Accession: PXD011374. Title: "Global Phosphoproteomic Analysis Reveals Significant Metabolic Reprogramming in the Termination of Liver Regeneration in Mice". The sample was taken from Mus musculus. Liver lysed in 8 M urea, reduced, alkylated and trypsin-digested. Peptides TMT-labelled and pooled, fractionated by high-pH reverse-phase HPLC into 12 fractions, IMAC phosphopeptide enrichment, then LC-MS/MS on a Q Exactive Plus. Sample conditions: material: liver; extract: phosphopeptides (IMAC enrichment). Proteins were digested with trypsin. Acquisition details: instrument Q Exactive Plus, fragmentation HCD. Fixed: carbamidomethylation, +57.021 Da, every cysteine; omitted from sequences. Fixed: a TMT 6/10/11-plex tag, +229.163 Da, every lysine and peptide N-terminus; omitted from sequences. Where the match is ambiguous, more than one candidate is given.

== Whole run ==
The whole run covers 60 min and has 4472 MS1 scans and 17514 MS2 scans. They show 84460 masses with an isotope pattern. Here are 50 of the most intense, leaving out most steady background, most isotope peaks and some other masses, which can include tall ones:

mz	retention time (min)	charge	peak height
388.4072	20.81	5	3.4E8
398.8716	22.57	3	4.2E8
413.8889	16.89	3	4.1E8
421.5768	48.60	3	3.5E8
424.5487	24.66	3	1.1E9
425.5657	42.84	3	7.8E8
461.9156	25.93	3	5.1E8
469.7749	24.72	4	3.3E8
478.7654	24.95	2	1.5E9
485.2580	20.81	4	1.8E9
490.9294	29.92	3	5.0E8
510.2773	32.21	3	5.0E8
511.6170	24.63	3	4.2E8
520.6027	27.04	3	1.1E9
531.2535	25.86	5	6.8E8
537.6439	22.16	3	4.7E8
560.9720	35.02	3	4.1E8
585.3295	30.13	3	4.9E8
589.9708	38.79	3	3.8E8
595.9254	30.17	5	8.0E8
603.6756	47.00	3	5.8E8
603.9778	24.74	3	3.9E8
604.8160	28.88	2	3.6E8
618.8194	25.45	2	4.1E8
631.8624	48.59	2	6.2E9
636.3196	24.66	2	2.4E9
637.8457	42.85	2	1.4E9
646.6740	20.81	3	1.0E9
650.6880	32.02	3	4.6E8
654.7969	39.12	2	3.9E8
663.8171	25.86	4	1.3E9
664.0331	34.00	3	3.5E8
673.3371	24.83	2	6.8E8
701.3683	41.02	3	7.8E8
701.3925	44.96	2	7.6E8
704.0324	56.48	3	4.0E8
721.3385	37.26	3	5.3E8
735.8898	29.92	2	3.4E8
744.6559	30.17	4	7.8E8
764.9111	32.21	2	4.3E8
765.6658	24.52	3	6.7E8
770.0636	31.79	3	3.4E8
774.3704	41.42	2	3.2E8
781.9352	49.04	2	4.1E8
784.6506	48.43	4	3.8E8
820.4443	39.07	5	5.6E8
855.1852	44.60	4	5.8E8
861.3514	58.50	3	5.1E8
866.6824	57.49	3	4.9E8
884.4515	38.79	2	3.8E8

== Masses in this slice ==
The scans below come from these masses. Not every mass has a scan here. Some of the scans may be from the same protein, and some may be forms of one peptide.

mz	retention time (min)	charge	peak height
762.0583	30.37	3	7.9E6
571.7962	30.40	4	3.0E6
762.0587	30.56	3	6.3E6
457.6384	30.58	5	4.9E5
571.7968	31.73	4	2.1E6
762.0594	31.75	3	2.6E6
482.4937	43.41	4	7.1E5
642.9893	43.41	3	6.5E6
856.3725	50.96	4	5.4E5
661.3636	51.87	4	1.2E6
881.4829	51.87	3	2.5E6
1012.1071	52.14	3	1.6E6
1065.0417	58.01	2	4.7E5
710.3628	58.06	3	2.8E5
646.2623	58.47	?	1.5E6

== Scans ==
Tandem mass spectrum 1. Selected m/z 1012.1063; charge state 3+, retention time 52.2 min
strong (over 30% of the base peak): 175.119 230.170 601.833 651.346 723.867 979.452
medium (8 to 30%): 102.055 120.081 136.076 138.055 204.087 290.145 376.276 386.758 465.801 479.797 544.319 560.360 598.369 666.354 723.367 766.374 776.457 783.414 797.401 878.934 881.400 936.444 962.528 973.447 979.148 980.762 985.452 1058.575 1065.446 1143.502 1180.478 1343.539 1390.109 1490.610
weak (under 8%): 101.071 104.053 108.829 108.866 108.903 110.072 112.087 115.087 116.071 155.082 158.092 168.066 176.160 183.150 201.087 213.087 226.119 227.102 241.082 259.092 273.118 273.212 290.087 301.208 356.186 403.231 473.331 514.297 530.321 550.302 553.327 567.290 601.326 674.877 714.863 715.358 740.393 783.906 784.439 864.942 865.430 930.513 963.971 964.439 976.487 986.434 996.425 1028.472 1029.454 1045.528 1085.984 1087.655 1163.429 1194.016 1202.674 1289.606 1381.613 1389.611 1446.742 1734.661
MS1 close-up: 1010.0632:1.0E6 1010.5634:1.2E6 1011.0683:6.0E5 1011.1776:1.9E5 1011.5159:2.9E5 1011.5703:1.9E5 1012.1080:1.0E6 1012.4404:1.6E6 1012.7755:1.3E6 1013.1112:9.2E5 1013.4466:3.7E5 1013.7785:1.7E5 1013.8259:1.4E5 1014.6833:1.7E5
Best match: AKNWEDEDFYDS(+79.97)DDDTFLDR [confident, 99%]
Source protein: Solute carrier family 4 (anion exchanger), member 1, adaptor protein (Slc4a1ap, E9PX68)
What each peak is: 102.055 (immonium E) | 112.087 (immonium R-NH3) | 120.081 (immonium F) | 136.076 (immonium Y) | 158.092 (y1-NH3) | 175.119 (y1) | 230.170 (intact tag) | 273.118 (y2-NH3) | 273.212 (a1) | 290.145 (y2) | 301.208 (b1) | 386.758 (b3(2+)) | 403.231 (y3) | 479.797 (b4(2+)) | 544.319 (b5(2+)) | 550.302 (y4) | 601.833 (b6(2+)) | 651.346 (y5) | 666.354 (b7(2+)) | 714.863 (b8-H2O(2+)) | 715.358 (b8-NH3(2+)) | 723.867 (b8(2+)) | 766.374 (y6) | 797.401 (b9(2+)) | 878.934 (b10(2+)) | 881.400 (y7) | 936.444 (b11(2+)) | 979.452 (prec-H3PO4(3+)) | 996.425 (y8) | 1028.472 (b13-H3PO4(2+)) | 1065.446 (y9-H3PO4) | 1085.984 (b14-H3PO4(2+)) | 1143.502 (b15-H3PO4(2+)) | 1163.429 (y9) | 1180.478 (y10-H3PO4) | 1194.016 (b16-H3PO4(2+)) | 1343.539 (y11-H3PO4) | 1381.613 (b19-H3PO4(2+)) | 1490.610 (y12-H3PO4)

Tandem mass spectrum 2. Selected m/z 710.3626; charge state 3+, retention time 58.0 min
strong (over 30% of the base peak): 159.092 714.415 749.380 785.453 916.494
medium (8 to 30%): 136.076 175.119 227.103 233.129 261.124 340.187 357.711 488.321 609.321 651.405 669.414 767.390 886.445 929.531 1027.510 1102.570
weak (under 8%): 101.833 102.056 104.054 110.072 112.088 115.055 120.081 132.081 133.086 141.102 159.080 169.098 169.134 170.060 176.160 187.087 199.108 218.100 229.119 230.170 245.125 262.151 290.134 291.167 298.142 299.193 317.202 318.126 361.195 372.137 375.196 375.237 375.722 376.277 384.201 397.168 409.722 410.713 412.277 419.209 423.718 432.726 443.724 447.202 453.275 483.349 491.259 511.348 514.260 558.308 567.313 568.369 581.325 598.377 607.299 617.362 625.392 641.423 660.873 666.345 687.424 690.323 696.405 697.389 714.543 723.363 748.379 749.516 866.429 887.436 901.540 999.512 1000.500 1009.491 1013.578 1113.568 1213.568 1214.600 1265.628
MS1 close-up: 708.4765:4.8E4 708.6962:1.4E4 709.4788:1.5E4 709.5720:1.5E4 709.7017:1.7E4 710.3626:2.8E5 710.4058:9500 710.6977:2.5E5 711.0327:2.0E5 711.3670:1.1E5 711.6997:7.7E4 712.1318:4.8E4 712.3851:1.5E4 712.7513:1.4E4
Best match: S(+79.97)LVGTPYWMAPELISR [confident, 99%]
Source protein: Serine/threonine-protein kinase PAK 4 (Pak4, Q8BTW9)
What each peak is: 102.056 (immonium E) | 104.054 (immonium M) | 112.088 (immonium R-NH3) | 136.076 (immonium Y) | 141.102 (AP-CO internal) | 159.092 (immonium W) | 169.098 (AP internal) | 175.119 (y1) | 199.108 (TP internal) | 227.103 (PE internal) | 230.170 (intact tag) | 233.129 (PY-CO internal) | 245.125 (y2-NH3) | 261.124 (PY internal) | 262.151 (y2) | 290.134 (WM-CO internal) | 298.142 (APE internal) | 318.126 (WM internal) | 340.187 (PEL internal) | 357.711 (y6(2+)) | 375.237 (y3) | 397.168 (b1) | 412.277 (b2-H3PO4) | 447.202 (PYW internal) | 488.321 (y4) | 511.348 (b3-H3PO4) | 568.369 (b4-H3PO4) | 581.325 (a3) | 609.321 (b3) | 617.362 (y5) | 666.345 (b4) | 669.414 (b5-H3PO4) | 696.405 (y6-H2O) | 697.389 (y6-NH3) | 714.415 (y6) | 723.363 (y12-H2O(2+)) | 749.380 (b5-H2O) | 767.390 (b5) | 785.453 (y7) | 916.494 (y8) | 929.531 (b7-H3PO4) | 999.512 (a7) | 1009.491 (b7-H2O) | 1027.510 (b7) | 1102.570 (y9) | 1265.628 (y10)

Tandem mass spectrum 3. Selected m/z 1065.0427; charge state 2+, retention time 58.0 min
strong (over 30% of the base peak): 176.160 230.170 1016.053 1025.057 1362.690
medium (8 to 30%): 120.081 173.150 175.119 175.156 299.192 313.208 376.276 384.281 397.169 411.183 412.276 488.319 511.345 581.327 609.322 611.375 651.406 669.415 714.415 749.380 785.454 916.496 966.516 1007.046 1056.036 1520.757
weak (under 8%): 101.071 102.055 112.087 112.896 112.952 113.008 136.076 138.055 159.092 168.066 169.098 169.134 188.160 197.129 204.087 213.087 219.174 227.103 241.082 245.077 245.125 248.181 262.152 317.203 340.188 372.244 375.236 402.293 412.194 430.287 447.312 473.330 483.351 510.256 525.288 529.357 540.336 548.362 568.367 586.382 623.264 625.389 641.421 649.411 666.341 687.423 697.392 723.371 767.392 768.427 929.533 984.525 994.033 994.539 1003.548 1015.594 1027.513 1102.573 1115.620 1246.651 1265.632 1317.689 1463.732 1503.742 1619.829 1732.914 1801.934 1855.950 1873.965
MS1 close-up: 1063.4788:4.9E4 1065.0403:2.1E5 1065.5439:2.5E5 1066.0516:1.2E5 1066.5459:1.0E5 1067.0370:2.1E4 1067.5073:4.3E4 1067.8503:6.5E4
The same neutral mass as scan 2, in a different charge state and at about the same time. Shared peaks include that scan's y2, y3, y4, y6, y7, y8, y9 and y10.
Best match: S(+79.97)LVGTPYWMAPELISR [confident, 99%]
Source protein: Serine/threonine-protein kinase PAK 4 (Pak4, Q8BTW9)
What each peak is: 102.055 (immonium E) | 112.087 (immonium R-NH3) | 136.076 (immonium Y) | 159.092 (immonium W) | 169.098 (AP internal) | 175.119 (y1) | 227.103 (PE internal) | 230.170 (intact tag) | 245.125 (y2-NH3) | 262.152 (y2) | 340.188 (PEL internal) | 375.236 (y3) | 397.169 (b1) | 412.276 (b2-H3PO4) | 488.319 (y4) | 510.256 (b2) | 511.345 (b3-H3PO4) | 568.367 (b4-H3PO4) | 581.327 (a3) | 609.322 (b3) | 666.341 (b4) | 669.415 (b5-H3PO4) | 697.392 (y6-NH3) | 714.415 (y6) | 723.371 (y12-H2O(2+)) | 749.380 (b5-H2O) | 767.392 (b5) | 768.427 (y7-NH3) | 785.454 (y7) | 916.496 (y8) | 929.533 (b7-H3PO4) | 1016.053 (prec-H3PO4(2+)) | 1027.513 (b7) | 1056.036 (prec-H2O(2+)) | 1102.573 (y9) | 1115.620 (b8-H3PO4) | 1246.651 (b9-H3PO4) | 1265.632 (y10) | 1317.689 (b10-H3PO4) | 1362.690 (y11) | 1463.732 (y12) | 1503.742 (y13-NH3) | 1520.757 (y13) | 1619.829 (y14) | 1732.914 (y15)

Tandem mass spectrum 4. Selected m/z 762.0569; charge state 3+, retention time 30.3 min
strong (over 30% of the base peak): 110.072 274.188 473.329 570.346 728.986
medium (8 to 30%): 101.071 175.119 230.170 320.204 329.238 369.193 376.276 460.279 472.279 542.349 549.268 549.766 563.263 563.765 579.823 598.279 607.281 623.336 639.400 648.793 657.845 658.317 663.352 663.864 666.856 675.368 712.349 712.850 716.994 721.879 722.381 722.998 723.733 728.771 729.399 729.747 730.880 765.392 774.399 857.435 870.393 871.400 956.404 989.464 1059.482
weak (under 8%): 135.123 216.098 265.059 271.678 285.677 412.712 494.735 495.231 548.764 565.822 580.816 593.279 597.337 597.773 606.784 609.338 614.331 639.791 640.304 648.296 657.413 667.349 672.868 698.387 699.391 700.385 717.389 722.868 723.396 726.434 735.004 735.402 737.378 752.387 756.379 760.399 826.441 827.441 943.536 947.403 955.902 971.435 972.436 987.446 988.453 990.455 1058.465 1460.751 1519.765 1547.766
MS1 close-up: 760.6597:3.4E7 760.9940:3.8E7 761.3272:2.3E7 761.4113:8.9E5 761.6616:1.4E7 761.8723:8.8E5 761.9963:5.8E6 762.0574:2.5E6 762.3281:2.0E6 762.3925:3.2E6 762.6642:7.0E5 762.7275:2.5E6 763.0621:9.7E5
Best match: RETVVESQSSQSPS(+79.97)PK [confident, 99%]
Source protein: MKIAA3013 protein (Scaf11, Q6ZPE9)
What each peak is: 101.071 (immonium Q) | 230.170 (intact tag) | 271.678 (y3-H3PO4(2+)) | 320.204 (y4-H3PO4(2+)) | 369.193 (y4(2+)) | 376.276 (y1) | 412.712 (y5(2+)) | 472.279 (b6(2+)) | 473.329 (y2) | 542.349 (y3-H3PO4) | 563.765 (y8(2+)) | 579.823 (b8(2+)) | 614.331 (b9-H2O(2+)) | 623.336 (b9(2+)) | 639.400 (y4-H3PO4) | 657.845 (b10-H2O(2+)) | 666.856 (b10(2+)) | 721.879 (b11-H2O(2+)) | 722.381 (b11-NH3(2+)) | 726.434 (y5-H3PO4) | 729.399 (prec-H3PO4(3+)) | 730.880 (b11(2+)) | 737.378 (y4) | 756.379 (prec-NH3(3+)) | 765.392 (b12-H2O(2+)) | 774.399 (b12(2+)) | 857.435 (b14-H3PO4(2+)) | 943.536 (b6) | 1460.751 (b11) | 1547.766 (b12)

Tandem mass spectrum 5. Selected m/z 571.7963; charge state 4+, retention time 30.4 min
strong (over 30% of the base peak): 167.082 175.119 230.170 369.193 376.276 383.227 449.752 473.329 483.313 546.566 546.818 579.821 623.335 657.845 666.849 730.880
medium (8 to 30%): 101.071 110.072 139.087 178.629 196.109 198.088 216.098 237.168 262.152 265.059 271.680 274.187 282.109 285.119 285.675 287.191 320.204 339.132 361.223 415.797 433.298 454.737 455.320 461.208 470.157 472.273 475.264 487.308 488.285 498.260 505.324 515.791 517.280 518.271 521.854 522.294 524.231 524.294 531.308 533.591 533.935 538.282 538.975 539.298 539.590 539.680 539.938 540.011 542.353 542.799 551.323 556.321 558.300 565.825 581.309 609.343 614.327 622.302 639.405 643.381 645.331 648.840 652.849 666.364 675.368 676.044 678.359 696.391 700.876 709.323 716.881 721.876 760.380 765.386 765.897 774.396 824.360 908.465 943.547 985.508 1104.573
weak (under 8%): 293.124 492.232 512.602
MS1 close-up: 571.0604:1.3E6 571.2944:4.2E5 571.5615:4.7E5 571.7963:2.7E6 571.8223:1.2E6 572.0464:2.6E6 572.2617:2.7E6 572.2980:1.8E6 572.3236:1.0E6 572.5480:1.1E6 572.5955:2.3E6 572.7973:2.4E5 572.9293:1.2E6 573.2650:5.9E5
Same neutral mass as scan 4, at another charge and at about the same time. Shared peaks include scan 4's b8(2+), b9(2+), b10(2+), b11(2+), b12(2+), y1, y2 and y4(2+).
Best match: RETVVESQSSQSPS(+79.97)PK [confident, 99%]
Source protein: MKIAA3013 protein (Scaf11, Q6ZPE9)
What each peak is: 101.071 (immonium Q) | 230.170 (intact tag) | 237.168 (y2(2+)) | 271.680 (y3-H3PO4(2+)) | 320.204 (y4-H3PO4(2+)) | 369.193 (y4(2+)) | 376.276 (y1) | 455.320 (y2-H2O) | 472.273 (b6(2+)) | 473.329 (y2) | 515.791 (b7(2+)) | 542.353 (y3-H3PO4) | 579.821 (b8(2+)) | 614.327 (b9-H2O(2+)) | 623.335 (b9(2+)) | 639.405 (y4-H3PO4) | 657.845 (b10-H2O(2+)) | 666.849 (b10(2+)) | 721.876 (b11-H2O(2+)) | 730.880 (b11(2+)) | 765.386 (b12-H2O(2+)) | 774.396 (b12(2+)) | 943.547 (b6)

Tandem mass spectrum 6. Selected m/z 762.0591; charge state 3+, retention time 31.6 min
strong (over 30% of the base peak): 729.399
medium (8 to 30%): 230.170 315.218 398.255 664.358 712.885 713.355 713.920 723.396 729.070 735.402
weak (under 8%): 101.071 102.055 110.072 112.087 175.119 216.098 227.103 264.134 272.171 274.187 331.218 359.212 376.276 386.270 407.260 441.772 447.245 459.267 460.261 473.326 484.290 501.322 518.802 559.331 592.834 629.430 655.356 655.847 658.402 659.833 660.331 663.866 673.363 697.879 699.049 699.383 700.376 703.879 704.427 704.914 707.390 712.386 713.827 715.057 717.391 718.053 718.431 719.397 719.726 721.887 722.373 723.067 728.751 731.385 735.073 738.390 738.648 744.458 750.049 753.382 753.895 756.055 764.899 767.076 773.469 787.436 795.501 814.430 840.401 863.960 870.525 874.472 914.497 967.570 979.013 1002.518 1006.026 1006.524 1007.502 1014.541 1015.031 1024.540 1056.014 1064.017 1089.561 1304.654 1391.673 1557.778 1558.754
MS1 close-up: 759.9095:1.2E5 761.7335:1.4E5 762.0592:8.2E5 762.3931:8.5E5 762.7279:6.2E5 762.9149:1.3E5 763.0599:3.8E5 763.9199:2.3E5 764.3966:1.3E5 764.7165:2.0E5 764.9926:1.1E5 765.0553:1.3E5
Best match: ETVVESQSSQSPS(+79.97)PKR [probable, 95%] or ETVVESQSSQS(+79.97)PSPKR [unlikely, 5%]
These differ only in where the modification sits.
Source protein: MKIAA3013 protein (Scaf11, Q6ZPE9)
What each peak is, taking the likeliest candidate: 101.071 (immonium Q) | 102.055 (immonium E) | 112.087 (immonium R-NH3) | 175.119 (y1) | 216.098 (SQ internal) | 230.170 (intact tag) | 315.218 (y3(2+)) | 331.218 (a1) | 359.212 (b1) | 398.255 (y5-H3PO4(2+)) | 441.772 (y6-H3PO4(2+)) | 447.245 (y5(2+)) | 460.261 (b2) | 559.331 (b3) | 592.834 (y9-H3PO4(2+)) | 629.430 (y3) | 658.402 (b4) | 700.376 (y11-H3PO4(2+)) | 729.399 (prec-H3PO4(3+)) | 756.055 (prec-H2O(3+)) | 764.899 (y12-H3PO4(2+)) | 787.436 (b5) | 795.501 (y5-H3PO4) | 814.430 (y13-H3PO4(2+)) | 863.960 (y14-H3PO4(2+)) | 874.472 (b6) | 914.497 (y15-H3PO4(2+)) | 1089.561 (b8) | 1304.654 (b10) | 1391.673 (b11)

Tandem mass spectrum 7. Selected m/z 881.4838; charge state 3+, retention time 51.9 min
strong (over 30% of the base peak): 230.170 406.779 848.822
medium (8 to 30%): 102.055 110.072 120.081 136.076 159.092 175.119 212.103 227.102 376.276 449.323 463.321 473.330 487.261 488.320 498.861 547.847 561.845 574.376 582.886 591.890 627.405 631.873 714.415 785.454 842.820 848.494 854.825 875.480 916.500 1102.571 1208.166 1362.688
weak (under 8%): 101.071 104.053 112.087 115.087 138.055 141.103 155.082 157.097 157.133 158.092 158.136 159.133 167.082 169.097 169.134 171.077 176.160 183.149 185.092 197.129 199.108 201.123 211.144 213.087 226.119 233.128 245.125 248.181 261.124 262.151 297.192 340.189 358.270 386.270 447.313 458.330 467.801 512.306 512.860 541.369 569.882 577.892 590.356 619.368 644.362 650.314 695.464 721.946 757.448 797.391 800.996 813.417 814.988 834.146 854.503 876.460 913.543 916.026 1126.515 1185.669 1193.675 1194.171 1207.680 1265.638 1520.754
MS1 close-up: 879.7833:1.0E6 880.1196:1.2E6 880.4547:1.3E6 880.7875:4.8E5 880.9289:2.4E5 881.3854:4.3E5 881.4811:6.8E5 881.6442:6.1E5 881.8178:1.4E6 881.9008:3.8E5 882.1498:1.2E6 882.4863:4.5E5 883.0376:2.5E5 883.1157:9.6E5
Relative to scan 3, the neutral mass is about 513.36 Da heavier. The peaks in common include scan 3's y4, y6, y7, y8, y9, y10, y11 and y13.
Best match: RKS(+79.97)LVGTPYWMAPELISR [confident, 99%]
Source protein: Serine/threonine-protein kinase PAK 4 (Pak4, Q8BTW9)
What each peak is: 102.055 (immonium E) | 104.053 (immonium M) | 112.087 (immonium R-NH3) | 136.076 (immonium Y) | 141.103 (AP-CO internal) | 157.097 (VG internal) | 158.092 (y1-NH3) | 159.092 (immonium W) | 169.097 (AP internal) | 175.119 (y1) | 199.108 (TP internal) | 201.123 (IS internal) | 227.102 (PE internal) | 230.170 (intact tag) | 233.128 (PY-CO internal) | 245.125 (y2-NH3) | 261.124 (PY internal) | 262.151 (y2) | 340.189 (PEL internal) | 386.270 (b1) | 406.779 (b3-H3PO4(2+)) | 463.321 (b4-H3PO4(2+)) | 488.320 (y4) | 512.306 (b4(2+)) | 512.860 (b5-H3PO4(2+)) | 541.369 (b6-H3PO4(2+)) | 561.845 (b5(2+)) | 590.356 (b6(2+)) | 591.890 (b7-H3PO4(2+)) | 631.873 (b7-H2O(2+)) | 714.415 (y6) | 721.946 (b9-H3PO4(2+)) | 785.454 (y7) | 814.988 (b10-H3PO4(2+)) | 848.822 (prec-H3PO4(3+)) | 875.480 (prec-H2O(3+)) | 916.026 (b12-H3PO4(2+)) | 916.500 (y8) | 1102.571 (y9) | 1185.669 (b17-H3PO4(2+)) | 1265.638 (y10) | 1362.688 (y11) | 1520.754 (y13)

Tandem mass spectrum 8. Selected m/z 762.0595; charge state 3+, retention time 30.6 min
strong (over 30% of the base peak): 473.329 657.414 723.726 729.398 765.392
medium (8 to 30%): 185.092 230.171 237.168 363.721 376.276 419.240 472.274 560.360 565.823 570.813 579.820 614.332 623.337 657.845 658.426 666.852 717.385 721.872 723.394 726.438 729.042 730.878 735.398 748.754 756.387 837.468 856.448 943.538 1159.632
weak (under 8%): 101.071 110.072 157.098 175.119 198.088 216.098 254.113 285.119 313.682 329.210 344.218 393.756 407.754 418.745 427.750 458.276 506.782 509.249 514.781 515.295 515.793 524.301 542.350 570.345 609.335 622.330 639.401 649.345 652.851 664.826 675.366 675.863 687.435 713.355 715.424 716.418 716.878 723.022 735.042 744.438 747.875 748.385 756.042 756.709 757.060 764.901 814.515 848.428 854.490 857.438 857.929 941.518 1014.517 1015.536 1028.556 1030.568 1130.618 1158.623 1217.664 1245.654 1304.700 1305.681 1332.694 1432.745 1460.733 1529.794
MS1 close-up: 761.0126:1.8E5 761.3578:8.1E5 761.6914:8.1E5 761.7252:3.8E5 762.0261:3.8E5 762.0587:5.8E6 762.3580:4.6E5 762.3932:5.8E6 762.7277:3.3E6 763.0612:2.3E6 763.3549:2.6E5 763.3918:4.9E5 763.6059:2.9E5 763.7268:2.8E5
The same neutral mass as scan 5, at another charge and at about the same time. A modification may sit on another residue here, which would move the fragments between the two sites. Shared peaks include scan 5's b7(2+), b8(2+), b9(2+), b10(2+), b11(2+), y1, y2 and y2(2+).
Best match: RETVVESQSSQS(+79.97)PSPK [confident, 99%]
Source protein: MKIAA3013 protein (Scaf11, Q6ZPE9)
What each peak is: 101.071 (immonium Q) | 157.098 (PS-CO internal) | 185.092 (PS internal) | 198.088 (SQ-H2O internal) | 216.098 (SQ internal) | 230.171 (intact tag) | 237.168 (y2(2+)) | 329.210 (y4(2+)) | 363.721 (y5-H3PO4(2+)) | 376.276 (y1) | 407.754 (b5(2+)) | 427.750 (y6-H3PO4(2+)) | 472.274 (b6(2+)) | 473.329 (y2) | 506.782 (b7-H2O(2+)) | 514.781 (y8-H3PO4(2+)) | 515.793 (b7(2+)) | 542.350 (y3-H2O) | 560.360 (y3) | 570.813 (b8-H2O(2+)) | 579.820 (b8(2+)) | 614.332 (b9-H2O(2+)) | 622.330 (y10-H3PO4(2+)) | 623.337 (b9(2+)) | 639.401 (y4-H2O) | 657.414 (y4) | 657.845 (b10-H2O(2+)) | 666.852 (b10(2+)) | 687.435 (a4) | 715.424 (b4) | 721.872 (b11-H2O(2+)) | 726.438 (y5-H3PO4) | 729.398 (prec-H3PO4(3+)) | 730.878 (b11(2+)) | 756.042 (prec-H2O(3+)) | 756.387 (prec-NH3(3+)) | 765.392 (b12-H3PO4(2+)) | 854.490 (y6-H3PO4) | 857.438 (b14-H3PO4(2+)) | 941.518 (y7-H3PO4) | 943.538 (b6) | 1028.556 (y8-H3PO4) | 1030.568 (b7) | 1158.623 (b8) | 1159.632 (b8+i) | 1217.664 (a9) | 1245.654 (b9) | 1304.700 (a10) | 1332.694 (b10) | 1460.733 (b11) | 1529.794 (b12-H3PO4)

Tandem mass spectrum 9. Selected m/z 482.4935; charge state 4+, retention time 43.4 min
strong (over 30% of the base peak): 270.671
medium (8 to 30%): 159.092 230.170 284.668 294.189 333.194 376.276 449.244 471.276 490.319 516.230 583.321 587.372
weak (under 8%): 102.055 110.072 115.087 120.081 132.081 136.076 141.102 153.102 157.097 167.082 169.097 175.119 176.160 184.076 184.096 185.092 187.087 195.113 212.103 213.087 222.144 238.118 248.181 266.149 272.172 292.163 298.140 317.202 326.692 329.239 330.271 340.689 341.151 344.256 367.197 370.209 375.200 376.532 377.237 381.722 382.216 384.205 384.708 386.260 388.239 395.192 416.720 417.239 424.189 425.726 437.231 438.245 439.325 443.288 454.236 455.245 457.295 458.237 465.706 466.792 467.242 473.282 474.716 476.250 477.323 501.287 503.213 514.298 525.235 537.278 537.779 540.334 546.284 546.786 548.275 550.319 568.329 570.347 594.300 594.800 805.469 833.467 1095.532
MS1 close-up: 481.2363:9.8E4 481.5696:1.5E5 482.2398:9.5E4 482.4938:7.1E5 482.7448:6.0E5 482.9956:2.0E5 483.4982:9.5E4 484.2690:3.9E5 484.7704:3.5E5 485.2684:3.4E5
Best match: FHS(+79.97)PSTTWSPNK [confident, 99%]
Source protein: MKIAA3013 protein (Scaf11, Q6ZPE9)
What each peak is: 110.072 (immonium H) | 120.081 (immonium F) | 159.092 (immonium W) | 230.170 (intact tag) | 292.163 (b3-H3PO4(2+)) | 294.189 (y3(2+)) | 340.689 (b4-H3PO4(2+)) | 341.151 (b3(2+)) | 376.276 (y1) | 377.237 (b1) | 384.205 (b5-H3PO4(2+)) | 424.189 (b5-H2O(2+)) | 474.716 (b6-H2O(2+)) | 490.319 (y2) | 514.298 (b2) | 525.235 (b7-H2O(2+)) | 570.347 (y3-NH3) | 583.321 (b3-H3PO4) | 587.372 (y3)

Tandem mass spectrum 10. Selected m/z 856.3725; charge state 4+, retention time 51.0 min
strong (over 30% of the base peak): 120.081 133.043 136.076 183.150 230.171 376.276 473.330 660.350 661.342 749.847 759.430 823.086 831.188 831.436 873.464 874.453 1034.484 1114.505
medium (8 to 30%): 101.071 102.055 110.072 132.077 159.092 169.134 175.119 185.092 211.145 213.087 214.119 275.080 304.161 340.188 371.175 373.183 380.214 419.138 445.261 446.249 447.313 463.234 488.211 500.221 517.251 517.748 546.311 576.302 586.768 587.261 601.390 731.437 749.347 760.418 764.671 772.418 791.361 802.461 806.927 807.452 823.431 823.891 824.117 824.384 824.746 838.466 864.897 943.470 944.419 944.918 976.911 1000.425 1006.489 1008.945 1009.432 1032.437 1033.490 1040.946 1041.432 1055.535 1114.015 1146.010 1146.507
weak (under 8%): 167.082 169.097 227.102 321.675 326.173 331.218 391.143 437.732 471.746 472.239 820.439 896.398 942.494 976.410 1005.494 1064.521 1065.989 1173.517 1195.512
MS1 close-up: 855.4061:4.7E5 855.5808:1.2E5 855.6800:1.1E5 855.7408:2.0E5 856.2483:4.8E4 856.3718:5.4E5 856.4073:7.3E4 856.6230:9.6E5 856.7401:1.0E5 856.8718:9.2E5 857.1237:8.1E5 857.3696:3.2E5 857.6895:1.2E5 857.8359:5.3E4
Best match: none found

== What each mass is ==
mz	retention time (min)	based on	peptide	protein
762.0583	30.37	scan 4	RETVVESQSSQSPS(+79.97)PK	Scaf11
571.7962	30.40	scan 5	RETVVESQSSQSPS(+79.97)PK	Scaf11
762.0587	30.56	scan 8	RETVVESQSSQS(+79.97)PSPK	Scaf11
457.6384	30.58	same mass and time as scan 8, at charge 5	RETVVESQSSQS(+79.97)PSPK	Scaf11
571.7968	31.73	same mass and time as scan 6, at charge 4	ETVVESQSSQSPS(+79.97)PKR (site uncertain)	Scaf11
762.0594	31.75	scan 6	ETVVESQSSQSPS(+79.97)PKR (site uncertain)	Scaf11
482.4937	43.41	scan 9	FHS(+79.97)PSTTWSPNK	Scaf11
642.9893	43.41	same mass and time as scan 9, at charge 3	FHS(+79.97)PSTTWSPNK	Scaf11
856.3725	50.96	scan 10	no label	-
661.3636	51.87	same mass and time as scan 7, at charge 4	RKS(+79.97)LVGTPYWMAPELISR	Pak4
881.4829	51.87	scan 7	RKS(+79.97)LVGTPYWMAPELISR	Pak4
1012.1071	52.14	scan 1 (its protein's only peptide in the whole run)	AKNWEDEDFYDS(+79.97)DDDTFLDR	Slc4a1ap (rests on one peptide)
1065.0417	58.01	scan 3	S(+79.97)LVGTPYWMAPELISR	Pak4
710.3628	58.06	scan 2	S(+79.97)LVGTPYWMAPELISR	Pak4
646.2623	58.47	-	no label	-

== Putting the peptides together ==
- Scans 2, 3 and 7: 2 peptides of Serine/threonine-protein kinase PAK 4 (Pak4, Q8BTW9). These scans cover residues 474-491 of its 593 residues.
- Scans 4, 5, 6, 8 and 9: 3 peptides of MKIAA3013 protein (Scaf11, Q6ZPE9). These scans cover residues 846-857 and 873-889 of its 1461 residues.